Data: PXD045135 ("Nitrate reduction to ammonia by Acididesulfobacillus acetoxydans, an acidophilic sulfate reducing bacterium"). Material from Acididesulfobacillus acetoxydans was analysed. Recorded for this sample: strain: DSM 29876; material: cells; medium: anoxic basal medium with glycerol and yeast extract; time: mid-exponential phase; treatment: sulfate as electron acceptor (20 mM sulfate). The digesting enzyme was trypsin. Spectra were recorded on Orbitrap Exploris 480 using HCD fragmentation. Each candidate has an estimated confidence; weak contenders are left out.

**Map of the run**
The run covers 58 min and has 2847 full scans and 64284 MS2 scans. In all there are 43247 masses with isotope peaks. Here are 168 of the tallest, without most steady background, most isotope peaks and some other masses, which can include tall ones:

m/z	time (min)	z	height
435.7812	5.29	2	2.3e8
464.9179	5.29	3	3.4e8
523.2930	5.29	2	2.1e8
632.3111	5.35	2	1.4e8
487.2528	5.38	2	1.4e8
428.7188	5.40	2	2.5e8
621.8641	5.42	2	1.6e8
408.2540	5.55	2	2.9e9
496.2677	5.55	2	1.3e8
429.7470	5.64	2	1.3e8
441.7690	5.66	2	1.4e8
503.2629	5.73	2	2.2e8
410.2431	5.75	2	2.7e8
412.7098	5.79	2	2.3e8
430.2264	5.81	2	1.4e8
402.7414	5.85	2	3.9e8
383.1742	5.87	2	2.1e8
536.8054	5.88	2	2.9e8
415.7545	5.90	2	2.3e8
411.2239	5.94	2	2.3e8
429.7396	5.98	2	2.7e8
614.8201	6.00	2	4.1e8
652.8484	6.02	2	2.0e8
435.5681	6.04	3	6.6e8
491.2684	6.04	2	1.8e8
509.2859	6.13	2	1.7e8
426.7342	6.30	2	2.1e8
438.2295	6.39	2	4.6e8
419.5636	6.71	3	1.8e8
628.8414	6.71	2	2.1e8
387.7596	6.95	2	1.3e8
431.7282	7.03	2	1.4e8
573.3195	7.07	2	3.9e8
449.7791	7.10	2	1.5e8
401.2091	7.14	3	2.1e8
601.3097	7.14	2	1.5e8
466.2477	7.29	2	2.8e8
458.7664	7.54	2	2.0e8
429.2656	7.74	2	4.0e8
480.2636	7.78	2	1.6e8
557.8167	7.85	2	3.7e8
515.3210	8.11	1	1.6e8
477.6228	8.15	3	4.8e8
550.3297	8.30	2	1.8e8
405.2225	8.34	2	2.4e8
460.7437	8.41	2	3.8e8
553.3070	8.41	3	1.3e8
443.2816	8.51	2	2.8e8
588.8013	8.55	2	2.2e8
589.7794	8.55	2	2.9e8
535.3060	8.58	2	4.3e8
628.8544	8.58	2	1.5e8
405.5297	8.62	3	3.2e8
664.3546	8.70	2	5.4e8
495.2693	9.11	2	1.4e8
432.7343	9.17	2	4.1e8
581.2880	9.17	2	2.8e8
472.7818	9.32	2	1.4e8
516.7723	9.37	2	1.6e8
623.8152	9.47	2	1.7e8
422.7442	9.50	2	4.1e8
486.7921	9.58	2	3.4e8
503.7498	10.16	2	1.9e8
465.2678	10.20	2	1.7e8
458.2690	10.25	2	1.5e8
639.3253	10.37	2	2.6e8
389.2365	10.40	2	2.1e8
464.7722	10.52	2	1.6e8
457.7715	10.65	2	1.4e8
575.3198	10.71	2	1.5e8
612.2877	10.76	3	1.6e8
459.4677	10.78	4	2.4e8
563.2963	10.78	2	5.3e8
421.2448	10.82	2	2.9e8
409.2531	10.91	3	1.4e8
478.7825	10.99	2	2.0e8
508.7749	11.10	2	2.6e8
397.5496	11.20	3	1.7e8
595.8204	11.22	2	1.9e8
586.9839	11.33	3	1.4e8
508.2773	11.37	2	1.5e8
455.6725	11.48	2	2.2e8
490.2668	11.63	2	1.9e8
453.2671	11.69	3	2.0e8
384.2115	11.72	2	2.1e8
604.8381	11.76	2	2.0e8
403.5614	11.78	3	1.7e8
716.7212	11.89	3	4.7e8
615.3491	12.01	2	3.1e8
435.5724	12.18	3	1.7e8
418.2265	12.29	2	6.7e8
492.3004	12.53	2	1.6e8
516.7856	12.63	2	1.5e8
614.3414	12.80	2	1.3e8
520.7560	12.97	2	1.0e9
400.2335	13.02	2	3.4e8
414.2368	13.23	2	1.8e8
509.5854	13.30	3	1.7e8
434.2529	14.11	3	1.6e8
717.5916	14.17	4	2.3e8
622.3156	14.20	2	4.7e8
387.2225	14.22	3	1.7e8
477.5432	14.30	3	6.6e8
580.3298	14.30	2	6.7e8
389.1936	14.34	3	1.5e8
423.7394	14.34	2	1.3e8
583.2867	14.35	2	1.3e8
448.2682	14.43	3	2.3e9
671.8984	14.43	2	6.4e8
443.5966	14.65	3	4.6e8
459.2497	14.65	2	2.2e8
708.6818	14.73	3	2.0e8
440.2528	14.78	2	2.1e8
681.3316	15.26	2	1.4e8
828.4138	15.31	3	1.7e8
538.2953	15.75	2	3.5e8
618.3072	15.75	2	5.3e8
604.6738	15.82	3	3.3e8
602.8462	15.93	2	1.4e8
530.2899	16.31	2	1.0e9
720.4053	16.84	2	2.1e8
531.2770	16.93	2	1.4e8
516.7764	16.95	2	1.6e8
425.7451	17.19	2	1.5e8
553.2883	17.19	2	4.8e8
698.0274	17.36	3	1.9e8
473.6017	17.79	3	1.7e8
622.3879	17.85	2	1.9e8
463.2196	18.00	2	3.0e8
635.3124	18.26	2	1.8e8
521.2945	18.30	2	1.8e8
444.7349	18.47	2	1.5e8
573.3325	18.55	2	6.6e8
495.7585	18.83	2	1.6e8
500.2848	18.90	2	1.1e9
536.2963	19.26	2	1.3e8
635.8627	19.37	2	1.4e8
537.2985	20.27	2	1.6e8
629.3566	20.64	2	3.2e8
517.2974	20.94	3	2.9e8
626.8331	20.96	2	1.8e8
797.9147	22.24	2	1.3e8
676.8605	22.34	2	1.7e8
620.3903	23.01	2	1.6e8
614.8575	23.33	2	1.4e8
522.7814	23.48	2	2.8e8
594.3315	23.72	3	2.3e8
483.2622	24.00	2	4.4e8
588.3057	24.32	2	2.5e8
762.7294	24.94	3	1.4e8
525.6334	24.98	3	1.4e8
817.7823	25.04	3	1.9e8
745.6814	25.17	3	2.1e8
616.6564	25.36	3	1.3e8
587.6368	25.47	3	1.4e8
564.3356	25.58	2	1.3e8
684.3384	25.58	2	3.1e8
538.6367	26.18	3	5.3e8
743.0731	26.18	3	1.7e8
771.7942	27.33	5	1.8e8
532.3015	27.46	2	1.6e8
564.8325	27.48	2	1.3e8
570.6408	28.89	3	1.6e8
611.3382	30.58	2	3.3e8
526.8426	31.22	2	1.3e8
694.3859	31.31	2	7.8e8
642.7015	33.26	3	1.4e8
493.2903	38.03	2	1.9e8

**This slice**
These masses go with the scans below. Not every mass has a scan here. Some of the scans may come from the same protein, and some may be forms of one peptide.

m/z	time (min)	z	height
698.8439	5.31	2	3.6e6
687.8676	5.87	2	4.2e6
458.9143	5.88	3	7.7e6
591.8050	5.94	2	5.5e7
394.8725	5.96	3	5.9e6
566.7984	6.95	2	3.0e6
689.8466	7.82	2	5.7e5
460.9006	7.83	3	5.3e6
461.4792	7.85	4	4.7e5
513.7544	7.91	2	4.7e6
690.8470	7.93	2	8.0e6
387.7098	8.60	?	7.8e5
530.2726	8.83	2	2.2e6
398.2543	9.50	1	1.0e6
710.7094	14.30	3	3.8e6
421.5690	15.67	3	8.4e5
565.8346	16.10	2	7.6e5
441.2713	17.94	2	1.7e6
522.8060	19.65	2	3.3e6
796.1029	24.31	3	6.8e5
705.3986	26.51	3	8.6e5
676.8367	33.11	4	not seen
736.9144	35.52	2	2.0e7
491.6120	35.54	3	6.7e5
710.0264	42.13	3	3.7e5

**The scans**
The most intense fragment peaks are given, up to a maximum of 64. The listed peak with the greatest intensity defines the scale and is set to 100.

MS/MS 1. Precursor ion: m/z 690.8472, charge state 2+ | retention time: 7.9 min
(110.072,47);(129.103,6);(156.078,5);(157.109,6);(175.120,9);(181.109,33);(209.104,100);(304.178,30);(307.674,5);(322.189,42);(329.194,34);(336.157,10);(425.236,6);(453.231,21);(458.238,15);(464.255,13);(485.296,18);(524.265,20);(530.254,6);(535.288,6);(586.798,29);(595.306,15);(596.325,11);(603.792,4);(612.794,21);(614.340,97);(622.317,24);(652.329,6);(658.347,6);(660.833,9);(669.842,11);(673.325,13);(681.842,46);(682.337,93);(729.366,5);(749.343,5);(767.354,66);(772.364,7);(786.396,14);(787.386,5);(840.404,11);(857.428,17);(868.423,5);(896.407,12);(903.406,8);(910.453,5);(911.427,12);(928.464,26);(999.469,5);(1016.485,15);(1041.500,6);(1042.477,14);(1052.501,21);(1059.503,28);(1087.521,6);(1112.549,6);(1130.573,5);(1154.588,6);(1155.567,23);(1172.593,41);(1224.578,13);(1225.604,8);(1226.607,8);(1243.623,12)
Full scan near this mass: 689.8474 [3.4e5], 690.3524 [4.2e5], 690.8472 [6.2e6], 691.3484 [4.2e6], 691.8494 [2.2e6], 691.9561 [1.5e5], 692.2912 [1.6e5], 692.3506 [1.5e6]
Best match: HALMAAGDERPGR, confident
Ion assignments:
(110.072,47) immonium H;(129.103,6) unassigned;(156.078,5) unassigned;(157.109,6) y1-H2O;(175.120,9) y1;(181.109,33) a2;(209.104,100) b2;(304.178,30) b3-H2O;(307.674,5) unassigned;(322.189,42) b3;(329.194,34) y3;(336.157,10) unassigned;(425.236,6) a4;(453.231,21) b4;(458.238,15) unassigned;(464.255,13) unassigned;(485.296,18) y4;(524.265,20) b5;(530.254,6) y10^2;(535.288,6) unassigned;(586.798,29) y11^2;(595.306,15) b6;(596.325,11) y5-H2O;(603.792,4) b12^2;(612.794,21) unassigned;(614.340,97) y5;(622.317,24) y12^2;(652.329,6) b7;(658.347,6) unassigned;(660.833,9) unassigned;(669.842,11) unassigned;(673.325,13) unassigned;(681.842,46) p-H2O^2;(682.337,93) p-NH3^2;(729.366,5) y6;(749.343,5) b8-H2O;(767.354,66) b8;(772.364,7) unassigned;(786.396,14) y7;(787.386,5) unassigned;(840.404,11) y8-NH3;(857.428,17) y8;(868.423,5) unassigned;(896.407,12) b9;(903.406,8) unassigned;(910.453,5) y9-H2O;(911.427,12) y9-NH3;(928.464,26) y9;(999.469,5) unassigned;(1016.485,15) unassigned;(1041.500,6) y10-H2O;(1042.477,14) y10-NH3;(1052.501,21) b10;(1059.503,28) y10;(1087.521,6) unassigned;(1112.549,6) unassigned;(1130.573,5) unassigned;(1154.588,6) y11-H2O;(1155.567,23) y11-NH3;(1172.593,41) y11;(1224.578,13) unassigned;(1225.604,8) y12-H2O;(1226.607,8) y12-NH3;(1243.623,12) y12

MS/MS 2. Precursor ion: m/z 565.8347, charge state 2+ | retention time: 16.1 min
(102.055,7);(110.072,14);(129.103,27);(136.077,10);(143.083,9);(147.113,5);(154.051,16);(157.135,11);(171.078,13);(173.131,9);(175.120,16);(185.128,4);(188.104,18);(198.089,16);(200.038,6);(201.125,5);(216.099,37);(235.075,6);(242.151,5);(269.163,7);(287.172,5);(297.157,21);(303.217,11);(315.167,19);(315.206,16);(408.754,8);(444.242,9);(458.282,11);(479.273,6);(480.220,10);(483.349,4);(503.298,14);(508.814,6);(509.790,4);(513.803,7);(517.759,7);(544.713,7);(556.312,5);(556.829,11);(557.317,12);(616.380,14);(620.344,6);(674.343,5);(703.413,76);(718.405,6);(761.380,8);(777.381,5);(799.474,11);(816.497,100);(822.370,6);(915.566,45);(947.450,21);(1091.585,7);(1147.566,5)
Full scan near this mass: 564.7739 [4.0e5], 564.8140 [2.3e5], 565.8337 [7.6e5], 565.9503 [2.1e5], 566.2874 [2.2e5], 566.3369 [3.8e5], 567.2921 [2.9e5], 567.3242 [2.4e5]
Best match: NTVLSLAEKR, confident
Ion assignments:
(102.055,7) immonium E;(110.072,14) unassigned;(129.103,27) unassigned;(136.077,10) unassigned;(143.083,9) unassigned;(147.113,5) unassigned;(154.051,16) unassigned;(157.135,11) internal LA-CO;(171.078,13) unassigned;(173.131,9) internal TV-CO;(175.120,16) y1;(185.128,4) internal LA;(188.104,18) a2;(198.089,16) b2-H2O;(200.038,6) unassigned;(201.125,5) internal TV;(216.099,37) b2;(235.075,6) unassigned;(242.151,5) unassigned;(269.163,7) unassigned;(287.172,5) a3;(297.157,21) b3-H2O;(303.217,11) y2;(315.167,19) b3;(315.206,16) unassigned;(408.754,8) y7^2;(444.242,9) unassigned;(458.282,11) y8^2;(479.273,6) unassigned;(480.220,10) unassigned;(483.349,4) unassigned;(503.298,14) y4;(508.814,6) y9^2;(509.790,4) unassigned;(513.803,7) unassigned;(517.759,7) unassigned;(544.713,7) unassigned;(556.312,5) unassigned;(556.829,11) p-H2O^2;(557.317,12) p-NH3^2;(616.380,14) y5;(620.344,6) unassigned;(674.343,5) unassigned;(703.413,76) y6;(718.405,6) unassigned;(761.380,8) unassigned;(777.381,5) unassigned;(799.474,11) y7-NH3;(816.497,100) y7;(822.370,6) unassigned;(915.566,45) y8;(947.450,21) unassigned;(1091.585,7) unassigned;(1147.566,5) unassigned

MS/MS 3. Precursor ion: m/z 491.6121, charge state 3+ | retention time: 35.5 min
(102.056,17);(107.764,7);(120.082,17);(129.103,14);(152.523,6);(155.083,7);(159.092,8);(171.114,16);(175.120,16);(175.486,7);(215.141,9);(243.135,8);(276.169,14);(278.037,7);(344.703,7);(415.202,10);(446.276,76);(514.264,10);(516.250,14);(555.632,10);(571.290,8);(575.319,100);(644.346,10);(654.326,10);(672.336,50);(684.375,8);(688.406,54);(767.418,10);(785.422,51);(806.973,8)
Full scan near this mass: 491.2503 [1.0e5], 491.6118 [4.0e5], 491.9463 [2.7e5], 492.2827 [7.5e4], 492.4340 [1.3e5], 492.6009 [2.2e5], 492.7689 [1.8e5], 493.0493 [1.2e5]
Best match: TPPGYVGILEGITR, confident
Ion assignments:
(102.056,17) immonium E;(107.764,7) unassigned;(120.082,17) unassigned;(129.103,14) unassigned;(152.523,6) unassigned;(155.083,7) internal PG;(159.092,8) unassigned;(171.114,16) a2;(175.120,16) y1;(175.486,7) unassigned;(215.141,9) internal IT;(243.135,8) internal LE;(276.169,14) y2;(278.037,7) unassigned;(344.703,7) y6^2;(415.202,10) internal PPGY;(446.276,76) y4;(514.264,10) unassigned;(516.250,14) b5;(555.632,10) unassigned;(571.290,8) internal PPGYVG;(575.319,100) y5;(644.346,10) a7;(654.326,10) b7-H2O;(672.336,50) b7;(684.375,8) unassigned;(688.406,54) y6;(767.418,10) b8-H2O;(785.422,51) b8;(806.973,8) unassigned

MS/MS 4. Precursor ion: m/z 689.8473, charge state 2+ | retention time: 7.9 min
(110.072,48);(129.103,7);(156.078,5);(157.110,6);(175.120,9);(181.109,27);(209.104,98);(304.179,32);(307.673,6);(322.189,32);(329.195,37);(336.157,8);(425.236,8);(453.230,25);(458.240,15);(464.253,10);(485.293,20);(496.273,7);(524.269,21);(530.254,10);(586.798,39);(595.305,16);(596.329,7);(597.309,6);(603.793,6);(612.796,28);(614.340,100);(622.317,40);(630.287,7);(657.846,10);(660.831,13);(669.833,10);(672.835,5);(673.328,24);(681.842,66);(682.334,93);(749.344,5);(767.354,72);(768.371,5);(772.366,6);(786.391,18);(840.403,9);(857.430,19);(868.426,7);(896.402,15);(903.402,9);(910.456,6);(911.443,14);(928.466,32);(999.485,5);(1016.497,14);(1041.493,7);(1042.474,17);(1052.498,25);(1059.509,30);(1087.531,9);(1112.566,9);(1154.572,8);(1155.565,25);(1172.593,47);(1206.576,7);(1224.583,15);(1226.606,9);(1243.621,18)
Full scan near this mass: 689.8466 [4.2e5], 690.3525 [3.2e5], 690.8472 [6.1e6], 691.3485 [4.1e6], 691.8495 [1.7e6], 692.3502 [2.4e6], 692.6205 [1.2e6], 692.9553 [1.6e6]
Best match: not identified

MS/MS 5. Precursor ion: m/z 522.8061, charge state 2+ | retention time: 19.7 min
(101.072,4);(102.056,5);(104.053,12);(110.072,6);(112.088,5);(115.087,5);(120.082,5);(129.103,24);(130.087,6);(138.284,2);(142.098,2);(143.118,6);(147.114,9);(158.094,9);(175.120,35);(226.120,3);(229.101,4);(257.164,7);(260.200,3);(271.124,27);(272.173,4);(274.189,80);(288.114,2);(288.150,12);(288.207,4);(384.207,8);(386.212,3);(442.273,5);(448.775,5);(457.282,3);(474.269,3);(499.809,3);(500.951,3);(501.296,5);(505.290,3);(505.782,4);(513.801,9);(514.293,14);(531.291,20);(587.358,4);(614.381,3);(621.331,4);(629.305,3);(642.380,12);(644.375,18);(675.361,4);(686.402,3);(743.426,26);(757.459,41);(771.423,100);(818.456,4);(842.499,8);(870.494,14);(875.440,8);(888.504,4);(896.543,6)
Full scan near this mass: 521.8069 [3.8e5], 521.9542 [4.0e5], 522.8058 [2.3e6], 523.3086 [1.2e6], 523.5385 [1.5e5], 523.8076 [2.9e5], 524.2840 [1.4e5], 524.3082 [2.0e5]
Best match: MRLLGAEVR, confident
Ion assignments:
(101.072,4) unassigned;(102.056,5) immonium E;(104.053,12) immonium M;(110.072,6) unassigned;(112.088,5) immonium R-NH3;(115.087,5) unassigned;(120.082,5) unassigned;(129.103,24) unassigned;(130.087,6) unassigned;(138.284,2) unassigned;(142.098,2) unassigned;(143.118,6) unassigned;(147.114,9) unassigned;(158.094,9) y1-NH3;(175.120,35) y1;(226.120,3) unassigned;(229.101,4) unassigned;(257.164,7) y2-NH3;(260.200,3) unassigned;(271.124,27) b2-NH3;(272.173,4) unassigned;(274.189,80) y2;(288.114,2) unassigned;(288.150,12) b2;(288.207,4) unassigned;(384.207,8) b3-NH3;(386.212,3) b7^2;(442.273,5) unassigned;(448.775,5) y8-NH3^2;(457.282,3) y8^2;(474.269,3) y4;(499.809,3) unassigned;(500.951,3) unassigned;(501.296,5) unassigned;(505.290,3) unassigned;(505.782,4) unassigned;(513.801,9) p-H2O^2;(514.293,14) p-NH3^2;(531.291,20) y5;(587.358,4) unassigned;(614.381,3) a6;(621.331,4) unassigned;(629.305,3) unassigned;(642.380,12) b6;(644.375,18) y6;(675.361,4) unassigned;(686.402,3) unassigned;(743.426,26) a7;(757.459,41) y7;(771.423,100) b7;(818.456,4) unassigned;(842.499,8) a8;(870.494,14) b8;(875.440,8) unassigned;(888.504,4) unassigned;(896.543,6) y8-NH3

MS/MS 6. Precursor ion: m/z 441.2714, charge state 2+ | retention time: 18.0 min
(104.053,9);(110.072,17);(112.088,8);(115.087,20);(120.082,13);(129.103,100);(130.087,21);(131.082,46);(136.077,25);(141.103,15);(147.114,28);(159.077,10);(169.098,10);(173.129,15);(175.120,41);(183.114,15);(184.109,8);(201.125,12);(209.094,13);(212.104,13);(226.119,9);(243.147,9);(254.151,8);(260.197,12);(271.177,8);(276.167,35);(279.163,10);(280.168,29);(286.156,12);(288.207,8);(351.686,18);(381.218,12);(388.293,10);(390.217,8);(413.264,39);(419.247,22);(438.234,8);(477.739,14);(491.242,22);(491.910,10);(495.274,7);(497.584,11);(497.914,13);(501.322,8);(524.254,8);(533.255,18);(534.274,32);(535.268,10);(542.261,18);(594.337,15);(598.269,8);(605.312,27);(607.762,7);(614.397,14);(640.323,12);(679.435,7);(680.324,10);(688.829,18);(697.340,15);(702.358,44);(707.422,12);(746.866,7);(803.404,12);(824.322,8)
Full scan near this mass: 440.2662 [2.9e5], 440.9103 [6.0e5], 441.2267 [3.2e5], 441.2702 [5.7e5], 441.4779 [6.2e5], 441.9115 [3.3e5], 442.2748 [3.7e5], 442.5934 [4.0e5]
Best match: [Gln->pyro-Glu]-QRLNVLR, fairly confident
Ion assignments:
(104.053,9) unassigned;(110.072,17) unassigned;(112.088,8) immonium R-NH3;(115.087,20) unassigned;(120.082,13) unassigned;(129.103,100) unassigned;(130.087,21) unassigned;(131.082,46) unassigned;(136.077,25) unassigned;(141.103,15) unassigned;(147.114,28) unassigned;(159.077,10) unassigned;(169.098,10) unassigned;(173.129,15) unassigned;(175.120,41) y1;(183.114,15) unassigned;(184.109,8) unassigned;(201.125,12) unassigned;(209.094,13) unassigned;(212.104,13) unassigned;(226.119,9) unassigned;(243.147,9) unassigned;(254.151,8) unassigned;(260.197,12) unassigned;(271.177,8) y2-NH3;(276.167,35) unassigned;(279.163,10) unassigned;(280.168,29) unassigned;(286.156,12) unassigned;(288.207,8) y2;(351.686,18) unassigned;(381.218,12) b3;(388.293,10) unassigned;(390.217,8) unassigned;(413.264,39) unassigned;(419.247,22) unassigned;(438.234,8) unassigned;(477.739,14) unassigned;(491.242,22) unassigned;(491.910,10) unassigned;(495.274,7) b4;(497.584,11) unassigned;(497.914,13) unassigned;(501.322,8) y4;(524.254,8) unassigned;(533.255,18) unassigned;(534.274,32) unassigned;(535.268,10) unassigned;(542.261,18) unassigned;(594.337,15) b5;(598.269,8) unassigned;(605.312,27) unassigned;(607.762,7) unassigned;(614.397,14) y5;(640.323,12) unassigned;(679.435,7) unassigned;(680.324,10) unassigned;(688.829,18) unassigned;(697.340,15) unassigned;(702.358,44) unassigned;(707.422,12) b6;(746.866,7) unassigned;(803.404,12) unassigned;(824.322,8) unassigned
Likely co-fragmented peptide: NKFKTPADMLR/3 at m/z 440.91, with 243.147 -> b2 | 390.217 -> b3 | 419.247 -> y3 | 534.274 -> y4 | 605.312 -> y5 | 702.358 -> y6

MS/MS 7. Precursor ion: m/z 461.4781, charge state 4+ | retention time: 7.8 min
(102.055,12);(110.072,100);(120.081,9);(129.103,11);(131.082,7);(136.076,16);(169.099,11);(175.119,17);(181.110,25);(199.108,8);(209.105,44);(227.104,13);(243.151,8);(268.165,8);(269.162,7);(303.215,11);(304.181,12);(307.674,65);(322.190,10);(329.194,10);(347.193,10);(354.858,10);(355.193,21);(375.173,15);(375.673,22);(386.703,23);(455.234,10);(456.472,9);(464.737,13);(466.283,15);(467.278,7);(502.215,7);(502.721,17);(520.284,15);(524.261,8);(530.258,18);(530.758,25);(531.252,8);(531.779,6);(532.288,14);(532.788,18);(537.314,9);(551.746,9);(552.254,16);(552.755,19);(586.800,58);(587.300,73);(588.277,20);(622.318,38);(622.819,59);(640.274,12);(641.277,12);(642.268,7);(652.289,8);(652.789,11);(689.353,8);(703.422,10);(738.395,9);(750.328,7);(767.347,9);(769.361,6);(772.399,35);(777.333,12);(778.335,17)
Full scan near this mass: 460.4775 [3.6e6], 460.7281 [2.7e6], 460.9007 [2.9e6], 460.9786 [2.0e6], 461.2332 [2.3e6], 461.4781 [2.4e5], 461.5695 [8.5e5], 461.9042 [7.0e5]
Best match: SESRHALMAAGDERPGR with an M+3 precursor, fairly confident
Ion assignments:
(102.055,12) immonium E;(110.072,100) immonium H;(120.081,9) unassigned;(129.103,11) unassigned;(131.082,7) unassigned;(136.076,16) unassigned;(169.099,11) unassigned;(175.119,17) y1;(181.110,25) unassigned;(199.108,8) unassigned;(209.105,44) unassigned;(227.104,13) unassigned;(243.151,8) y4^2;(268.165,8) unassigned;(269.162,7) unassigned;(303.215,11) unassigned;(304.181,12) unassigned;(307.674,65) y5^2;(322.190,10) internal HAL;(329.194,10) y3;(347.193,10) unassigned;(354.858,10) unassigned;(355.193,21) unassigned;(375.173,15) unassigned;(375.673,22) unassigned;(386.703,23) unassigned;(455.234,10) unassigned;(456.472,9) p-NH3^4;(464.737,13) y9^2;(466.283,15) unassigned;(467.278,7) unassigned;(502.215,7) unassigned;(502.721,17) unassigned;(520.284,15) unassigned;(524.261,8) unassigned;(530.258,18) y10^2;(530.758,25) y10^2 M+1;(531.252,8) unassigned;(531.779,6) unassigned;(532.288,14) unassigned;(532.788,18) unassigned;(537.314,9) unassigned;(551.746,9) unassigned;(552.254,16) unassigned;(552.755,19) unassigned;(586.800,58) y11^2;(587.300,73) y11^2 M+1;(588.277,20) unassigned;(622.318,38) y12^2;(622.819,59) y12^2 M+1;(640.274,12) unassigned;(641.277,12) unassigned;(642.268,7) unassigned;(652.289,8) unassigned;(652.789,11) unassigned;(689.353,8) unassigned;(703.422,10) unassigned;(738.395,9) unassigned;(750.328,7) unassigned;(767.347,9) unassigned;(769.361,6) y7-NH3;(772.399,35) unassigned;(777.333,12) unassigned;(778.335,17) unassigned

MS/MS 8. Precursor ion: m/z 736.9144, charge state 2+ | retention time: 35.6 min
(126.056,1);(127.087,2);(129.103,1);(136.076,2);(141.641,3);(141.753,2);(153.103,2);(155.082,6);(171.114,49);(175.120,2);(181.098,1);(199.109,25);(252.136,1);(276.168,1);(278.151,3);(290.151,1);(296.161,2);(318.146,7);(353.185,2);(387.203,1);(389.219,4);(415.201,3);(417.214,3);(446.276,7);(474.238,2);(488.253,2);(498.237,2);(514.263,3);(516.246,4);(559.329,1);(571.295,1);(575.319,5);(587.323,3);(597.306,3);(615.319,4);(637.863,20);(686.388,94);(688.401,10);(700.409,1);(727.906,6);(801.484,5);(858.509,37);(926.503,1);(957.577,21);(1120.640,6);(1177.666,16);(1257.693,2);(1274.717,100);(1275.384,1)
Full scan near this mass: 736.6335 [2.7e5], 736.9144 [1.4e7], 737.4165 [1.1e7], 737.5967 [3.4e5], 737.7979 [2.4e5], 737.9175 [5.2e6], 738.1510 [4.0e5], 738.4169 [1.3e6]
Same neutral mass as scan 3, in a different charge state and at about the same time. Recurring here: scan 3's b5, y1, y2, y4, y5 and y6.
Best match: TPPGYVGILEGITR, confident
Ion assignments:
(126.056,1) unassigned;(127.087,2) internal PG-CO;(129.103,1) unassigned;(136.076,2) immonium Y;(141.641,3) unassigned;(141.753,2) unassigned;(153.103,2) unassigned;(155.082,6) internal PG;(171.114,49) a2;(175.120,2) y1;(181.098,1) b2-H2O;(199.109,25) b2;(252.136,1) internal PPG;(276.168,1) y2;(278.151,3) b3-H2O;(290.151,1) unassigned;(296.161,2) b3;(318.146,7) internal PGY;(353.185,2) b4;(387.203,1) unassigned;(389.219,4) unassigned;(415.201,3) internal PPGY;(417.214,3) internal PGYV;(446.276,7) y4;(474.238,2) internal PGYVG;(488.253,2) a5;(498.237,2) b5-H2O;(514.263,3) unassigned;(516.246,4) b5;(559.329,1) unassigned;(571.295,1) internal PPGYVG;(575.319,5) y5;(587.323,3) a6;(597.306,3) b6-H2O;(615.319,4) b6;(637.863,20) y12^2;(686.388,94) y13^2;(688.401,10) y6;(700.409,1) unassigned;(727.906,6) p-H2O^2;(801.484,5) y7;(858.509,37) y8;(926.503,1) unassigned;(957.577,21) y9;(1120.640,6) y10;(1177.666,16) y11;(1257.693,2) y12-NH3;(1274.717,100) y12;(1275.384,1) unassigned

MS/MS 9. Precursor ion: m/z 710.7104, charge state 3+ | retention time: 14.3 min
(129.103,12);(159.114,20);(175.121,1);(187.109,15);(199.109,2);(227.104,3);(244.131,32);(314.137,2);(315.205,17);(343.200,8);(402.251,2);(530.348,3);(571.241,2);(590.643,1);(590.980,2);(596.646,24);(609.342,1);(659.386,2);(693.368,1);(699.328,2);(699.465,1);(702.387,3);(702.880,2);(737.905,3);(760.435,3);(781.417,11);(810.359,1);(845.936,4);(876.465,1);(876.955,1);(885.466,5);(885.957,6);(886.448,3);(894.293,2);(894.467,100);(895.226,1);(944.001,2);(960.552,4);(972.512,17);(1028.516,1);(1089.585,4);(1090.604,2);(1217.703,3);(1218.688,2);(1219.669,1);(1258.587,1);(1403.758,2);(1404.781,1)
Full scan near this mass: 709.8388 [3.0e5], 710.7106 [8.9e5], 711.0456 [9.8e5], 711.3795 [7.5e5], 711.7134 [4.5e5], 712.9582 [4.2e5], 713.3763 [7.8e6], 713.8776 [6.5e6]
Best match: SVGVPESAGEKESLTEKGGLR, confident
Ion assignments:
(129.103,12) unassigned;(159.114,20) a2;(175.121,1) y1;(187.109,15) b2;(199.109,2) internal PE-CO;(227.104,3) internal PE;(244.131,32) b3;(314.137,2) internal PES;(315.205,17) a4;(343.200,8) b4;(402.251,2) y4;(530.348,3) y5;(571.241,2) internal PESAGE;(590.643,1) unassigned;(590.980,2) unassigned;(596.646,24) unassigned;(609.342,1) y11^2;(659.386,2) y6;(693.368,1) y13-H2O^2;(699.328,2) unassigned;(699.465,1) unassigned;(702.387,3) y13^2;(702.880,2) unassigned;(737.905,3) y14^2;(760.435,3) y7;(781.417,11) y15^2;(810.359,1) unassigned;(845.936,4) y16^2;(876.465,1) unassigned;(876.955,1) unassigned;(885.466,5) y17-H2O^2;(885.957,6) y17-NH3^2;(886.448,3) unassigned;(894.293,2) unassigned;(894.467,100) y17^2;(895.226,1) unassigned;(944.001,2) y18^2;(960.552,4) y9;(972.512,17) y19^2;(1028.516,1) unassigned;(1089.585,4) y10;(1090.604,2) unassigned;(1217.703,3) y11;(1218.688,2) unassigned;(1219.669,1) unassigned;(1258.587,1) unassigned;(1403.758,2) y13;(1404.781,1) unassigned

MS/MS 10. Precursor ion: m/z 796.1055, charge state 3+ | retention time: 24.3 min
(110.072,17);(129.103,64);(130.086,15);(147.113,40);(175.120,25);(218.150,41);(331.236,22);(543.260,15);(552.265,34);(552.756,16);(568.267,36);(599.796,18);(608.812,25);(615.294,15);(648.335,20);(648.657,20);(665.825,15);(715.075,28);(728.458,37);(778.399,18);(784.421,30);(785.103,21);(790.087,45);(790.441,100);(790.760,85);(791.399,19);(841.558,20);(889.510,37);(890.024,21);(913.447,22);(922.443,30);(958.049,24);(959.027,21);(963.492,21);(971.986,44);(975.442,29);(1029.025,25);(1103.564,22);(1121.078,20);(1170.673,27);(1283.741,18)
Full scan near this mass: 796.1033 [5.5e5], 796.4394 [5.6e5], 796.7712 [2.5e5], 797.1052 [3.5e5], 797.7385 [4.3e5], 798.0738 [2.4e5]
Best match: EDLNHTGAHKINNTLGQVLLAK, confident
Ion assignments:
(110.072,17) immonium H;(129.103,64) y1-H2O;(130.086,15) y1-NH3;(147.113,40) y1;(175.120,25) unassigned;(218.150,41) y2;(331.236,22) y3;(543.260,15) b10-H2O^2;(552.265,34) b10^2;(552.756,16) unassigned;(568.267,36) unassigned;(599.796,18) b11-H2O^2;(608.812,25) b11^2;(615.294,15) unassigned;(648.335,20) unassigned;(648.657,20) unassigned;(665.825,15) b12^2;(715.075,28) unassigned;(728.458,37) y7;(778.399,18) unassigned;(784.421,30) unassigned;(785.103,21) unassigned;(790.087,45) p-H2O^3;(790.441,100) unassigned;(790.760,85) unassigned;(791.399,19) unassigned;(841.558,20) y8;(889.510,37) y17^2;(890.024,21) unassigned;(913.447,22) b17-H2O^2;(922.443,30) b17^2;(958.049,24) y18^2;(959.027,21) unassigned;(963.492,21) b18-NH3^2;(971.986,44) b18^2;(975.442,29) b9;(1029.025,25) unassigned;(1103.564,22) unassigned;(1121.078,20) unassigned;(1170.673,27) y11;(1283.741,18) unassigned

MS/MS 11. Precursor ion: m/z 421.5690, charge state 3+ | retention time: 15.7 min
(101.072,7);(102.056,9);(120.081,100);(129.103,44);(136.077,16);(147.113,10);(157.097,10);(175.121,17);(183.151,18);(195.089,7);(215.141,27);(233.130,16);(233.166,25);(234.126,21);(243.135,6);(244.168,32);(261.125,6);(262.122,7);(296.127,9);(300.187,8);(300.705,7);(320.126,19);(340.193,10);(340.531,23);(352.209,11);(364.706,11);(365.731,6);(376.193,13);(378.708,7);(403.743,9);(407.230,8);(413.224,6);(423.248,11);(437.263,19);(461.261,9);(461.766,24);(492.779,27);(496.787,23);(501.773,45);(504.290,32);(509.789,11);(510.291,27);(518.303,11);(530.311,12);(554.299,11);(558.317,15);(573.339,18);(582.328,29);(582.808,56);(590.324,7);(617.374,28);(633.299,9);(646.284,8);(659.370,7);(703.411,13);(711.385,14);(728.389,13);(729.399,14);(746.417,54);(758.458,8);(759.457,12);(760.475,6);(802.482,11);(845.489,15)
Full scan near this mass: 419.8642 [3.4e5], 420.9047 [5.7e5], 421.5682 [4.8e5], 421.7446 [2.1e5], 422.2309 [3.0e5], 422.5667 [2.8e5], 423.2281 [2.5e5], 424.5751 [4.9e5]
Best match: NFQAVIGRETK, confident
Ion assignments:
(101.072,7) immonium Q;(102.056,9) immonium E;(120.081,100) immonium F;(129.103,44) y1-H2O;(136.077,16) unassigned;(147.113,10) y1;(157.097,10) unassigned;(175.121,17) unassigned;(183.151,18) unassigned;(195.089,7) unassigned;(215.141,27) unassigned;(233.130,16) unassigned;(233.166,25) unassigned;(234.126,21) a2;(243.135,6) unassigned;(244.168,32) unassigned;(261.125,6) unassigned;(262.122,7) b2;(296.127,9) unassigned;(300.187,8) unassigned;(300.705,7) unassigned;(320.126,19) unassigned;(340.193,10) unassigned;(340.531,23) unassigned;(352.209,11) y6^2;(364.706,11) unassigned;(365.731,6) unassigned;(376.193,13) unassigned;(378.708,7) unassigned;(403.743,9) unassigned;(407.230,8) unassigned;(413.224,6) unassigned;(423.248,11) unassigned;(437.263,19) y8^2;(461.261,9) unassigned;(461.766,24) unassigned;(492.779,27) y9-NH3^2;(496.787,23) unassigned;(501.773,45) unassigned;(504.290,32) unassigned;(509.789,11) unassigned;(510.291,27) unassigned;(518.303,11) unassigned;(530.311,12) unassigned;(554.299,11) unassigned;(558.317,15) unassigned;(573.339,18) unassigned;(582.328,29) unassigned;(582.808,56) unassigned;(590.324,7) y5;(617.374,28) unassigned;(633.299,9) unassigned;(646.284,8) unassigned;(659.370,7) unassigned;(703.411,13) y6;(711.385,14) unassigned;(728.389,13) unassigned;(729.399,14) unassigned;(746.417,54) unassigned;(758.458,8) unassigned;(759.457,12) unassigned;(760.475,6) unassigned;(802.482,11) y7;(845.489,15) unassigned
Likely co-fragmented peptide: VGDFVEIKNSR/3 at m/z 421.90, with 157.097 -> b2 | 175.121 -> y1 | 376.193 -> y3 | 504.290 -> y4 | 617.374 -> y5 | 746.417 -> y6 | 845.489 -> y7

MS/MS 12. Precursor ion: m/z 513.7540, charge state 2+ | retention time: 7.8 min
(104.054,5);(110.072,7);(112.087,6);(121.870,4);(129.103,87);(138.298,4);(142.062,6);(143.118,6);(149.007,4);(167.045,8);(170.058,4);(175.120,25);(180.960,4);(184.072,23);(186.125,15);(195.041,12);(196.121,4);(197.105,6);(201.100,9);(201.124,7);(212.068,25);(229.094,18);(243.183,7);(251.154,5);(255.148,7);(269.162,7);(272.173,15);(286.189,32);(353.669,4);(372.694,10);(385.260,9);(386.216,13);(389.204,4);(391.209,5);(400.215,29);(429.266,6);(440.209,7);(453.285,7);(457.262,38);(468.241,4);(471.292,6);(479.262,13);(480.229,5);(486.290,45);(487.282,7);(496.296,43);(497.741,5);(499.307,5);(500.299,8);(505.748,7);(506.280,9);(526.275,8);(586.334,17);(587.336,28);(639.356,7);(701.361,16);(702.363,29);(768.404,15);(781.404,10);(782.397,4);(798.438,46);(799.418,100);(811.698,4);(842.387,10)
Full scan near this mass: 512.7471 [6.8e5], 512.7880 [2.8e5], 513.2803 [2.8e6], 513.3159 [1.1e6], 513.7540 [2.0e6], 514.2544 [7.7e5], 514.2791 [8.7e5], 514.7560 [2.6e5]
Best match: NNPDSLNPR, confident
Ion assignments:
(104.054,5) unassigned;(110.072,7) unassigned;(112.087,6) immonium R-NH3;(121.870,4) unassigned;(129.103,87) unassigned;(138.298,4) unassigned;(142.062,6) unassigned;(143.118,6) unassigned;(149.007,4) unassigned;(167.045,8) unassigned;(170.058,4) unassigned;(175.120,25) y1;(180.960,4) unassigned;(184.072,23) unassigned;(186.125,15) unassigned;(195.041,12) unassigned;(196.121,4) unassigned;(197.105,6) unassigned;(201.100,9) a2;(201.124,7) unassigned;(212.068,25) b2-NH3;(229.094,18) b2;(243.183,7) unassigned;(251.154,5) unassigned;(255.148,7) y2-NH3;(269.162,7) unassigned;(272.173,15) y2;(286.189,32) unassigned;(353.669,4) unassigned;(372.694,10) unassigned;(385.260,9) unassigned;(386.216,13) y3;(389.204,4) unassigned;(391.209,5) unassigned;(400.215,29) unassigned;(429.266,6) unassigned;(440.209,7) unassigned;(453.285,7) unassigned;(457.262,38) unassigned;(468.241,4) unassigned;(471.292,6) unassigned;(479.262,13) unassigned;(480.229,5) unassigned;(486.290,45) unassigned;(487.282,7) unassigned;(496.296,43) unassigned;(497.741,5) unassigned;(499.307,5) unassigned;(500.299,8) unassigned;(505.748,7) unassigned;(506.280,9) unassigned;(526.275,8) unassigned;(586.334,17) y5;(587.336,28) unassigned;(639.356,7) unassigned;(701.361,16) y6;(702.363,29) unassigned;(768.404,15) unassigned;(781.404,10) unassigned;(782.397,4) unassigned;(798.438,46) unassigned;(799.418,100) unassigned;(811.698,4) unassigned;(842.387,10) unassigned

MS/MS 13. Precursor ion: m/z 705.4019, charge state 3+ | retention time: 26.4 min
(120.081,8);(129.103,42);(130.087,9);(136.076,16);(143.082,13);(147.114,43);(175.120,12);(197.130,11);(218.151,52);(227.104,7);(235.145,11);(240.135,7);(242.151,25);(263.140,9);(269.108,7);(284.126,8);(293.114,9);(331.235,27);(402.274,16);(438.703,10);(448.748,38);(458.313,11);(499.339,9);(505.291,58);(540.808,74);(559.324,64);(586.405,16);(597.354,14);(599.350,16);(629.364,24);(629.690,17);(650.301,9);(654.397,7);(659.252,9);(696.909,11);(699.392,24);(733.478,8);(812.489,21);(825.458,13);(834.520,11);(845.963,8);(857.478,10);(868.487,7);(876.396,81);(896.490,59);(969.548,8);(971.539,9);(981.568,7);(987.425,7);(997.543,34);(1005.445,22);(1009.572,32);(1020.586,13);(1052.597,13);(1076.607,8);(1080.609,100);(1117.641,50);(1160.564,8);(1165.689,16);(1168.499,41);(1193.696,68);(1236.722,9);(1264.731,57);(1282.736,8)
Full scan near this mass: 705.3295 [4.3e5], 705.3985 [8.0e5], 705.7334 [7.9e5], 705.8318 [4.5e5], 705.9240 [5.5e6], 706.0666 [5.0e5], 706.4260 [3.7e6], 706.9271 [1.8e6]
Best match: IDGRVIGQGTPGETFKGLLR, fairly confident
Ion assignments:
(120.081,8) immonium F;(129.103,42) unassigned;(130.087,9) unassigned;(136.076,16) unassigned;(143.082,13) unassigned;(147.114,43) unassigned;(175.120,12) y1;(197.130,11) unassigned;(218.151,52) unassigned;(227.104,7) unassigned;(235.145,11) unassigned;(240.135,7) unassigned;(242.151,25) unassigned;(263.140,9) unassigned;(269.108,7) unassigned;(284.126,8) internal PGE;(293.114,9) unassigned;(331.235,27) unassigned;(402.274,16) unassigned;(438.703,10) unassigned;(448.748,38) b9^2;(458.313,11) y4;(499.339,9) unassigned;(505.291,58) unassigned;(540.808,74) unassigned;(559.324,64) y10^2;(586.405,16) y5;(597.354,14) unassigned;(599.350,16) unassigned;(629.364,24) y18^3;(629.690,17) unassigned;(650.301,9) unassigned;(654.397,7) b6;(659.252,9) unassigned;(696.909,11) unassigned;(699.392,24) p-H2O^3;(733.478,8) y6;(812.489,21) unassigned;(825.458,13) unassigned;(834.520,11) y7;(845.963,8) unassigned;(857.478,10) unassigned;(868.487,7) unassigned;(876.396,81) unassigned;(896.490,59) b9;(969.548,8) a10;(971.539,9) unassigned;(981.568,7) unassigned;(987.425,7) unassigned;(997.543,34) b10;(1005.445,22) unassigned;(1009.572,32) unassigned;(1020.586,13) y9;(1052.597,13) unassigned;(1076.607,8) unassigned;(1080.609,100) unassigned;(1117.641,50) y10;(1160.564,8) unassigned;(1165.689,16) unassigned;(1168.499,41) unassigned;(1193.696,68) unassigned;(1236.722,9) unassigned;(1264.731,57) unassigned;(1282.736,8) unassigned
Likely co-fragmented peptide: AAVYEPEMWDAK/2 at m/z 705.33, with 143.082 -> b2 | 147.114 -> y1 | 218.151 -> y2 | 242.151 -> b3 | 650.301 -> y5 | 876.396 -> y7 | 1168.499 -> y9

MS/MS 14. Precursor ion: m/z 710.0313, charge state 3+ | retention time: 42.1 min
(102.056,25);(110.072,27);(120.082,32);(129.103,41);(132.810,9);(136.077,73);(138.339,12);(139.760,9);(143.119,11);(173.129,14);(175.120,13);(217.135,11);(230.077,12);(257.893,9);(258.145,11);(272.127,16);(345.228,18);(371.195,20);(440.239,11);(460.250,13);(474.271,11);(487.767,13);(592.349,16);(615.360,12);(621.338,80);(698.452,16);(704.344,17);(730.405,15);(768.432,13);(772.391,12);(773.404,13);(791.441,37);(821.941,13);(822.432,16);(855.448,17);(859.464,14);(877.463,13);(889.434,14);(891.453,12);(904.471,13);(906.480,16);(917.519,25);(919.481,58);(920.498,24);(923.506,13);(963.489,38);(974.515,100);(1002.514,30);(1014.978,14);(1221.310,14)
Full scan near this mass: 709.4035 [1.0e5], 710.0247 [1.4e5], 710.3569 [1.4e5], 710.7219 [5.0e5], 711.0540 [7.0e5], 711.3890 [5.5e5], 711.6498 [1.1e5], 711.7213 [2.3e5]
Best match: VSVFDHGFLYGDGIFEGIR, fairly confident
Ion assignments:
(102.056,25) immonium E;(110.072,27) immonium H;(120.082,32) immonium F;(129.103,41) unassigned;(132.810,9) unassigned;(136.077,73) immonium Y;(138.339,12) unassigned;(139.760,9) unassigned;(143.119,11) unassigned;(173.129,14) unassigned;(175.120,13) y1;(217.135,11) unassigned;(230.077,12) internal GDG;(257.893,9) unassigned;(258.145,11) unassigned;(272.127,16) unassigned;(345.228,18) y3;(371.195,20) unassigned;(440.239,11) unassigned;(460.250,13) unassigned;(474.271,11) y4;(487.767,13) unassigned;(592.349,16) unassigned;(615.360,12) unassigned;(621.338,80) y5;(698.452,16) unassigned;(704.344,17) p-NH3^3;(730.405,15) unassigned;(768.432,13) unassigned;(772.391,12) unassigned;(773.404,13) unassigned;(791.441,37) y7;(821.941,13) unassigned;(822.432,16) unassigned;(855.448,17) unassigned;(859.464,14) unassigned;(877.463,13) unassigned;(889.434,14) b8;(891.453,12) unassigned;(904.471,13) unassigned;(906.480,16) y8;(917.519,25) unassigned;(919.481,58) unassigned;(920.498,24) unassigned;(923.506,13) unassigned;(963.489,38) y9;(974.515,100) a9;(1002.514,30) b9;(1014.978,14) y18^2;(1221.310,14) unassigned

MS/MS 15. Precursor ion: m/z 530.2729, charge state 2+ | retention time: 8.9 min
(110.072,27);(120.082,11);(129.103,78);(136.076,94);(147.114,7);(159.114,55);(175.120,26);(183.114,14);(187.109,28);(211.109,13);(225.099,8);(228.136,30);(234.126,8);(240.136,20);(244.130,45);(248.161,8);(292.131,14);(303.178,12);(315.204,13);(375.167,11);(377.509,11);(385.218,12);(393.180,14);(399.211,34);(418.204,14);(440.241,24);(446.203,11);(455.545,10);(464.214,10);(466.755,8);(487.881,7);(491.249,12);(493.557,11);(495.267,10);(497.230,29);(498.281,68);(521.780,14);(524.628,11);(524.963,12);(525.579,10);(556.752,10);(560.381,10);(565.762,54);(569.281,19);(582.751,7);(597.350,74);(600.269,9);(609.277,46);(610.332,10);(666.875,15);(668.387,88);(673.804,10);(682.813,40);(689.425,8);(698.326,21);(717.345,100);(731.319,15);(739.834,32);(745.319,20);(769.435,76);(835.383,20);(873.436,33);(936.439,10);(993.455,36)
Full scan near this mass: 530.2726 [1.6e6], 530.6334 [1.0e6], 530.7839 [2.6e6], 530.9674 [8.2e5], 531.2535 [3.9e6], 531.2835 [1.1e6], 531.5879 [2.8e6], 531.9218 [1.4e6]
Best match: SVGVPESAGEK, confident
Ion assignments:
(110.072,27) unassigned;(120.082,11) unassigned;(129.103,78) y1-H2O;(136.076,94) unassigned;(147.114,7) y1;(159.114,55) a2;(175.120,26) unassigned;(183.114,14) unassigned;(187.109,28) b2;(211.109,13) unassigned;(225.099,8) unassigned;(228.136,30) unassigned;(234.126,8) unassigned;(240.136,20) unassigned;(244.130,45) b3;(248.161,8) unassigned;(292.131,14) unassigned;(303.178,12) unassigned;(315.204,13) unassigned;(375.167,11) unassigned;(377.509,11) unassigned;(385.218,12) unassigned;(393.180,14) unassigned;(399.211,34) unassigned;(418.204,14) unassigned;(440.241,24) unassigned;(446.203,11) unassigned;(455.545,10) unassigned;(464.214,10) unassigned;(466.755,8) unassigned;(487.881,7) unassigned;(491.249,12) y5;(493.557,11) unassigned;(495.267,10) unassigned;(497.230,29) unassigned;(498.281,68) unassigned;(521.780,14) unassigned;(524.628,11) unassigned;(524.963,12) unassigned;(525.579,10) unassigned;(556.752,10) unassigned;(560.381,10) unassigned;(565.762,54) unassigned;(569.281,19) unassigned;(582.751,7) unassigned;(597.350,74) unassigned;(600.269,9) unassigned;(609.277,46) unassigned;(610.332,10) unassigned;(666.875,15) unassigned;(668.387,88) unassigned;(673.804,10) unassigned;(682.813,40) unassigned;(689.425,8) unassigned;(698.326,21) unassigned;(717.345,100) y7;(731.319,15) unassigned;(739.834,32) unassigned;(745.319,20) unassigned;(769.435,76) unassigned;(835.383,20) unassigned;(873.436,33) y9;(936.439,10) unassigned;(993.455,36) unassigned
Likely co-fragmented peptide: LNFSHGTHEEHGAR/3 at m/z 531.25, with 175.120 -> y1 | 228.136 -> b2 | 303.178 -> y3 | 440.241 -> y4 | 569.281 -> y5 | 698.326 -> y6 | 835.383 -> y7 | 936.439 -> y8 | 993.455 -> y9

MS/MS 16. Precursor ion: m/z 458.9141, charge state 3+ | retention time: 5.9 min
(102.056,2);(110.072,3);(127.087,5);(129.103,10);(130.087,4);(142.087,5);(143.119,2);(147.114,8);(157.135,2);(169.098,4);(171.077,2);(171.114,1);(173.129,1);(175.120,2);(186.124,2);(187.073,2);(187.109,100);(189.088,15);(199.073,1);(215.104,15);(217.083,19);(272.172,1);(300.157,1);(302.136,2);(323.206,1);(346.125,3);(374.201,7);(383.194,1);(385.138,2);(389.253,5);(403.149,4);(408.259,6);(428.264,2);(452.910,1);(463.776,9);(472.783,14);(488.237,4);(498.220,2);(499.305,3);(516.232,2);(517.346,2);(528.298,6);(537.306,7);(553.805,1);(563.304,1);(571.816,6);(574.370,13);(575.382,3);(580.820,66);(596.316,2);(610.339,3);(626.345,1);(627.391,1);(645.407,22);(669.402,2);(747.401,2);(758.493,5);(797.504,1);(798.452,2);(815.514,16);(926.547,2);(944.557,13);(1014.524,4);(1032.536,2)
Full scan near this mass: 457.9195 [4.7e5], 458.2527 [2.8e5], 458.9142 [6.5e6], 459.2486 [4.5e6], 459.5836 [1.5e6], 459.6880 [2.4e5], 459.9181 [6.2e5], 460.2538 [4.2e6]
Best match: DVSEEGLAGKGGKK, confident
Ion assignments:
(102.056,2) immonium E;(110.072,3) unassigned;(127.087,5) unassigned;(129.103,10) y1-H2O;(130.087,4) y1-NH3;(142.087,5) unassigned;(143.119,2) internal GL-CO;(147.114,8) y1;(157.135,2) unassigned;(169.098,4) unassigned;(171.077,2) unassigned;(171.114,1) internal GL;(173.129,1) unassigned;(175.120,2) unassigned;(186.124,2) internal GK;(187.073,2) internal EG;(187.109,100) a2;(189.088,15) internal SE-CO;(199.073,1) internal SE-H2O;(215.104,15) b2;(217.083,19) internal SE;(272.172,1) unassigned;(300.157,1) internal EGL;(302.136,2) b3;(323.206,1) y7^2;(346.125,3) internal SEE;(374.201,7) unassigned;(383.194,1) unassigned;(385.138,2) unassigned;(389.253,5) y4;(403.149,4) internal SEEG;(408.259,6) y9^2;(428.264,2) unassigned;(452.910,1) p-H2O^3;(463.776,9) y10-H2O^2;(472.783,14) y10^2;(488.237,4) unassigned;(498.220,2) unassigned;(499.305,3) unassigned;(516.232,2) unassigned;(517.346,2) y5;(528.298,6) y11-H2O^2;(537.306,7) y11^2;(553.805,1) unassigned;(563.304,1) unassigned;(571.816,6) y12-H2O^2;(574.370,13) y6;(575.382,3) unassigned;(580.820,66) y12^2;(596.316,2) unassigned;(610.339,3) unassigned;(626.345,1) unassigned;(627.391,1) unassigned;(645.407,22) y7;(669.402,2) unassigned;(747.401,2) unassigned;(758.493,5) y8;(797.504,1) unassigned;(798.452,2) unassigned;(815.514,16) y9;(926.547,2) y10-H2O;(944.557,13) y10;(1014.524,4) unassigned;(1032.536,2) unassigned

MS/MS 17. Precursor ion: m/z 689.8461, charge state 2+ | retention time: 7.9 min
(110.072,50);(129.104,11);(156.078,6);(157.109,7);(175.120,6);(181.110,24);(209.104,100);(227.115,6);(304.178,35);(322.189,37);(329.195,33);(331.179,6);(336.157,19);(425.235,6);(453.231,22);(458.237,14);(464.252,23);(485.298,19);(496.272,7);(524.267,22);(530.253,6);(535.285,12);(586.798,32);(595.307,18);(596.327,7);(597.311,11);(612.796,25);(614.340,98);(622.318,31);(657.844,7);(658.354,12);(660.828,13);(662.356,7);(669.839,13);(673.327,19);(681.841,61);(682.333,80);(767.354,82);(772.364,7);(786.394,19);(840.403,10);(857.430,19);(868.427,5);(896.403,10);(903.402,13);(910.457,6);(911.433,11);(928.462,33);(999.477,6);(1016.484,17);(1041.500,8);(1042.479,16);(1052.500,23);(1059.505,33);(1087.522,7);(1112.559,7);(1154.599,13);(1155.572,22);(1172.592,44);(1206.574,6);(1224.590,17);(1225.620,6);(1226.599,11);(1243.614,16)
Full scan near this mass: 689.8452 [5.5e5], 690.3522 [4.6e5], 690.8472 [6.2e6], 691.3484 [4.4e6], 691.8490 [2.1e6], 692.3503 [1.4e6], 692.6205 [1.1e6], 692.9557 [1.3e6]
Best match: unidentified

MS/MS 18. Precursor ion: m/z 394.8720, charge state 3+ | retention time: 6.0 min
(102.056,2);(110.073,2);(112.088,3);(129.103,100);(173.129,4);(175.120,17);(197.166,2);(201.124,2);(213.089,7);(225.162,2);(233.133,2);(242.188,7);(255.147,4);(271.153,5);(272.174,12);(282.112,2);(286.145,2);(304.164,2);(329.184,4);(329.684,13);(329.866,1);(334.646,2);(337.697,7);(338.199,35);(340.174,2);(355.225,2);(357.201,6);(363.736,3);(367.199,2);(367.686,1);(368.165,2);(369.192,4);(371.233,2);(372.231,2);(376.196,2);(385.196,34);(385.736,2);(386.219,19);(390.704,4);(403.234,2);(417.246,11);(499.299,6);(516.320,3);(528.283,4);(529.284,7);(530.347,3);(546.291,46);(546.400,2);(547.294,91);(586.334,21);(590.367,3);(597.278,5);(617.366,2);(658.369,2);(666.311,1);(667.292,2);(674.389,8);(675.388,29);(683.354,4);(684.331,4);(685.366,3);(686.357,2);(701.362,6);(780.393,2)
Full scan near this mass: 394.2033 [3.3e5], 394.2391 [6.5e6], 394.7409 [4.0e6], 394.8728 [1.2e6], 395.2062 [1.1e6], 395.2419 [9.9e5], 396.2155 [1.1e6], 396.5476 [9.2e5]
Relative to scan 12, the neutral mass is about 156.10 Da heavier. Recurring here: that scan's y1, y2, y3, y5 and y6. Moved by the same mass: scan 12's b2 to 385.196 (b3 here).
Best match: RNNPDSLNPR, confident
Ion assignments:
(102.056,2) unassigned;(110.073,2) unassigned;(112.088,3) immonium R-NH3;(129.103,100) unassigned;(173.129,4) unassigned;(175.120,17) y1;(197.166,2) unassigned;(201.124,2) unassigned;(213.089,7) unassigned;(225.162,2) unassigned;(233.133,2) unassigned;(242.188,7) unassigned;(255.147,4) y2-NH3;(271.153,5) b2;(272.174,12) y2;(282.112,2) unassigned;(286.145,2) unassigned;(304.164,2) unassigned;(329.184,4) unassigned;(329.684,13) unassigned;(329.866,1) unassigned;(334.646,2) unassigned;(337.697,7) unassigned;(338.199,35) unassigned;(340.174,2) unassigned;(355.225,2) unassigned;(357.201,6) a3;(363.736,3) unassigned;(367.199,2) unassigned;(367.686,1) unassigned;(368.165,2) b3-NH3;(369.192,4) y3-NH3;(371.233,2) unassigned;(372.231,2) unassigned;(376.196,2) unassigned;(385.196,34) b3;(385.736,2) unassigned;(386.219,19) y3;(390.704,4) y7-H2O^2;(403.234,2) unassigned;(417.246,11) unassigned;(499.299,6) y4;(516.320,3) unassigned;(528.283,4) unassigned;(529.284,7) unassigned;(530.347,3) unassigned;(546.291,46) unassigned;(546.400,2) unassigned;(547.294,91) unassigned;(586.334,21) y5;(590.367,3) unassigned;(597.278,5) b5;(617.366,2) unassigned;(658.369,2) unassigned;(666.311,1) unassigned;(667.292,2) unassigned;(674.389,8) unassigned;(675.388,29) unassigned;(683.354,4) y6-H2O;(684.331,4) y6-NH3;(685.366,3) unassigned;(686.357,2) unassigned;(701.362,6) y6;(780.393,2) unassigned

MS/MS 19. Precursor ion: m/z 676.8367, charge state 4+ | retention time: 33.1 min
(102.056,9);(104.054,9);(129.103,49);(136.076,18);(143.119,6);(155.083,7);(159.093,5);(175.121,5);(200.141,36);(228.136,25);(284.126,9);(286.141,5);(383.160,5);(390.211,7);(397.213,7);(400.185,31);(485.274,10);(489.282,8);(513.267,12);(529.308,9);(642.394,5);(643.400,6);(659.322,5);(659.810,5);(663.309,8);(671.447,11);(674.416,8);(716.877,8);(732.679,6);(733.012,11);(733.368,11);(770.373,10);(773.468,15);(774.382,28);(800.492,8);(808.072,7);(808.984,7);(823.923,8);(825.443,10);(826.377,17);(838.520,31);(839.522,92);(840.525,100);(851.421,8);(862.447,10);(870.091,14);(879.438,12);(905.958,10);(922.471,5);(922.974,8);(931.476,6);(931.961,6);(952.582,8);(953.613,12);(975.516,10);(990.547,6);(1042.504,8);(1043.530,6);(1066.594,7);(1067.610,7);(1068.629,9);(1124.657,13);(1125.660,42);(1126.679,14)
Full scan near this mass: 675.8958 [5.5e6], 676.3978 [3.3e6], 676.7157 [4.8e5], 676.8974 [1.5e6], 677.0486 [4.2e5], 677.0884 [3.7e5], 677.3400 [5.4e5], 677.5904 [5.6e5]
Best match: no peptide assigned
Seems to contain ions of: NLGDIPVLGPSLR/2 at m/z 675.90, with 228.136 -> b2 | 400.185 -> b4 | 513.267 -> b5 | 529.308 -> y5 | 642.394 -> y6 | 838.520 -> y8

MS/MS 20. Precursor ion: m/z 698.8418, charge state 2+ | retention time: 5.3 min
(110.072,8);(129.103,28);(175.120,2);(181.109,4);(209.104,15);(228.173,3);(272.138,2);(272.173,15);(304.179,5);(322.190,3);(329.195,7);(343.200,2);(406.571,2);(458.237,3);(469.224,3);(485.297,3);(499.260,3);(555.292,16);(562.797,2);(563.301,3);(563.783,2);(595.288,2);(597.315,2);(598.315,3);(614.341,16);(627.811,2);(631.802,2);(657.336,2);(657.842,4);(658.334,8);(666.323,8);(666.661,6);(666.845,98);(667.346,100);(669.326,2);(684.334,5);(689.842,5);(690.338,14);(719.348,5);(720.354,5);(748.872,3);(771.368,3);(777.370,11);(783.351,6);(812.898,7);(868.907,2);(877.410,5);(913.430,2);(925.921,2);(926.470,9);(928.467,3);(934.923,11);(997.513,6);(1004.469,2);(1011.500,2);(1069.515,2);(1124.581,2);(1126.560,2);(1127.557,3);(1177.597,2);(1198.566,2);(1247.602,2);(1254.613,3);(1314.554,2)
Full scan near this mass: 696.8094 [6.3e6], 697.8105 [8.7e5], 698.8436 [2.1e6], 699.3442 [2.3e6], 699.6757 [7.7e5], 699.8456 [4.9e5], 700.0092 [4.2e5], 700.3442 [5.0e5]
Compared with scan 1, this peptide measures about 15.99 Da heavier. Shared peaks include scan 1's b2, b3, y1, y3, y4, y5 and y9. Shifted by that mass: that scan's b4 to 469.224, b8 to 783.351.
Best match: HALM[Oxidation]AAGDERPGR, confident
Ion assignments:
(110.072,8) immonium H;(129.103,28) unassigned;(175.120,2) y1;(181.109,4) a2;(209.104,15) b2;(228.173,3) unassigned;(272.138,2) unassigned;(272.173,15) unassigned;(304.179,5) b3-H2O;(322.190,3) b3;(329.195,7) y3;(343.200,2) unassigned;(406.571,2) unassigned;(458.237,3) unassigned;(469.224,3) b4;(485.297,3) y4;(499.260,3) unassigned;(555.292,16) unassigned;(562.797,2) unassigned;(563.301,3) unassigned;(563.783,2) unassigned;(595.288,2) unassigned;(597.315,2) y5-NH3;(598.315,3) unassigned;(614.341,16) y5;(627.811,2) unassigned;(631.802,2) unassigned;(657.336,2) unassigned;(657.842,4) unassigned;(658.334,8) unassigned;(666.323,8) unassigned;(666.661,6) unassigned;(666.845,98) p-CH4SO^2;(667.346,100) p-CH4SO^2 M+1;(669.326,2) unassigned;(684.334,5) unassigned;(689.842,5) p-H2O^2;(690.338,14) p-NH3^2;(719.348,5) b8-CH4SO;(720.354,5) unassigned;(748.872,3) unassigned;(771.368,3) unassigned;(777.370,11) unassigned;(783.351,6) b8;(812.898,7) unassigned;(868.907,2) unassigned;(877.410,5) unassigned;(913.430,2) unassigned;(925.921,2) unassigned;(926.470,9) unassigned;(928.467,3) y9;(934.923,11) unassigned;(997.513,6) unassigned;(1004.469,2) unassigned;(1011.500,2) y10-CH4SO;(1069.515,2) unassigned;(1124.581,2) y11-CH4SO;(1126.560,2) unassigned;(1127.557,3) unassigned;(1177.597,2) unassigned;(1198.566,2) unassigned;(1247.602,2) unassigned;(1254.613,3) unassigned;(1314.554,2) unassigned

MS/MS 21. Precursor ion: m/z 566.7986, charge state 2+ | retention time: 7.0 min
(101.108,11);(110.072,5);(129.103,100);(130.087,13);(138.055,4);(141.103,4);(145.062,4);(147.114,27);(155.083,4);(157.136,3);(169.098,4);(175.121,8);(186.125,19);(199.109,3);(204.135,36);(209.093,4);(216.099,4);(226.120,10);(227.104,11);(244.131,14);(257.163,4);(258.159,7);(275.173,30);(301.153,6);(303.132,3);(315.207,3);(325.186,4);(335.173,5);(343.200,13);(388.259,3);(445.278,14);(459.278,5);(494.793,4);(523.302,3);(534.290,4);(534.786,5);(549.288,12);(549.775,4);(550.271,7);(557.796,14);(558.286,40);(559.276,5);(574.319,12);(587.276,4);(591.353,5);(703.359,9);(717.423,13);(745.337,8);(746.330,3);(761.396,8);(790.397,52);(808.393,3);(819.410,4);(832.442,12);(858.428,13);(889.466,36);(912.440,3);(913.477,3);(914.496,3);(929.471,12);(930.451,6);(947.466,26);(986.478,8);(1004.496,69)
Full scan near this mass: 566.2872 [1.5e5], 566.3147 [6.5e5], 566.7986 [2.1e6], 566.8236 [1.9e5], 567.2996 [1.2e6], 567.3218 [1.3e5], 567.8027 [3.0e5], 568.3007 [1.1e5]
Best match: KDVSEEGLAGK, confident
Ion assignments:
(101.108,11) a1;(110.072,5) unassigned;(129.103,100) y1-H2O;(130.087,13) y1-NH3;(138.055,4) unassigned;(141.103,4) unassigned;(145.062,4) unassigned;(147.114,27) y1;(155.083,4) unassigned;(157.136,3) unassigned;(169.098,4) unassigned;(175.121,8) unassigned;(186.125,19) y2-H2O;(199.109,3) unassigned;(204.135,36) y2;(209.093,4) unassigned;(216.099,4) unassigned;(226.120,10) b2-H2O;(227.104,11) b2-NH3;(244.131,14) b2;(257.163,4) y3-H2O;(258.159,7) unassigned;(275.173,30) y3;(301.153,6) unassigned;(303.132,3) unassigned;(315.207,3) a3;(325.186,4) b3-H2O;(335.173,5) unassigned;(343.200,13) b3;(388.259,3) y4;(445.278,14) y5;(459.278,5) unassigned;(494.793,4) unassigned;(523.302,3) unassigned;(534.290,4) unassigned;(534.786,5) unassigned;(549.288,12) unassigned;(549.775,4) unassigned;(550.271,7) unassigned;(557.796,14) p-H2O^2;(558.286,40) p-NH3^2;(559.276,5) b5;(574.319,12) y6;(587.276,4) unassigned;(591.353,5) unassigned;(703.359,9) y7;(717.423,13) unassigned;(745.337,8) b7;(746.330,3) unassigned;(761.396,8) unassigned;(790.397,52) y8;(808.393,3) unassigned;(819.410,4) unassigned;(832.442,12) unassigned;(858.428,13) b8;(889.466,36) y9;(912.440,3) b9-NH3;(913.477,3) unassigned;(914.496,3) unassigned;(929.471,12) b9;(930.451,6) unassigned;(947.466,26) unassigned;(986.478,8) b10;(1004.496,69) y10

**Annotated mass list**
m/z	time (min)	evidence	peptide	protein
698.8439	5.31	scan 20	HALM[Oxidation]AAGDERPGR	trpB
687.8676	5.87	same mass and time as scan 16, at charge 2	DVSEEGLAGKGGKK	CRISPR associated protein Cas6 (A0A8S0W543)
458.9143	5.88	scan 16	DVSEEGLAGKGGKK	CRISPR associated protein Cas6 (A0A8S0W543)
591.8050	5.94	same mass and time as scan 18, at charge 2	RNNPDSLNPR	ilvE
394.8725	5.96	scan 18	RNNPDSLNPR	ilvE
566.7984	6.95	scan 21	KDVSEEGLAGK	CRISPR associated protein Cas6 (A0A8S0W543)
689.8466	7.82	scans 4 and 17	no label	-
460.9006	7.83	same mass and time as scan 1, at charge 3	HALMAAGDERPGR	trpB
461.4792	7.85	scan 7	SESRHALMAAGDERPGR with an M+3 precursor	trpB
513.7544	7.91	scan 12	NNPDSLNPR	ilvE
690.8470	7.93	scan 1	HALMAAGDERPGR	trpB
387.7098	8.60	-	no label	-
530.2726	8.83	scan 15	SVGVPESAGEK	trpB
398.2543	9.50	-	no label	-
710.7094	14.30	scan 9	SVGVPESAGEKESLTEKGGLR	trpB
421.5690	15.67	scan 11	NFQAVIGRETK	trpB
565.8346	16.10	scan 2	NTVLSLAEKR	ilvE
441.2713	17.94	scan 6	[Gln->pyro-Glu]-QRLNVLR	trpB
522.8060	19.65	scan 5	MRLLGAEVR	trpB
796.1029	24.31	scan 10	EDLNHTGAHKINNTLGQVLLAK	trpB
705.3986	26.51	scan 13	IDGRVIGQGTPGETFKGLLR	ilvE
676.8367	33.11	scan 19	no label	-
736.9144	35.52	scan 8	TPPGYVGILEGITR	ilvE
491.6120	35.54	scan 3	TPPGYVGILEGITR	ilvE
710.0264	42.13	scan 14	VSVFDHGFLYGDGIFEGIR	ilvE

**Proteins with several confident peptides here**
- Scans 1, 5, 6, 7, 9, 10, 11, 15 and 20: 8 peptides of Tryptophan synthase beta chain (trpB, A0A8S0VXM0). These scans cover residues 6-26, 35-51, 122-143, 186-201 and 247-257 of its 441 residues.
- Scans 2, 3, 8, 12, 13, 14 and 18: 6 peptides of Branched-chain-amino-acid aminotransferase (ilvE, A0A8S0WG78). These scans cover residues 19-37, 140-149, 200-223 and 258-277 of its 292 residues.
- Scans 16 and 21: 2 peptides of CRISPR associated protein Cas6 (DEACI_0128, A0A8S0W543). These scans cover residues 267-281 of its 351 residues.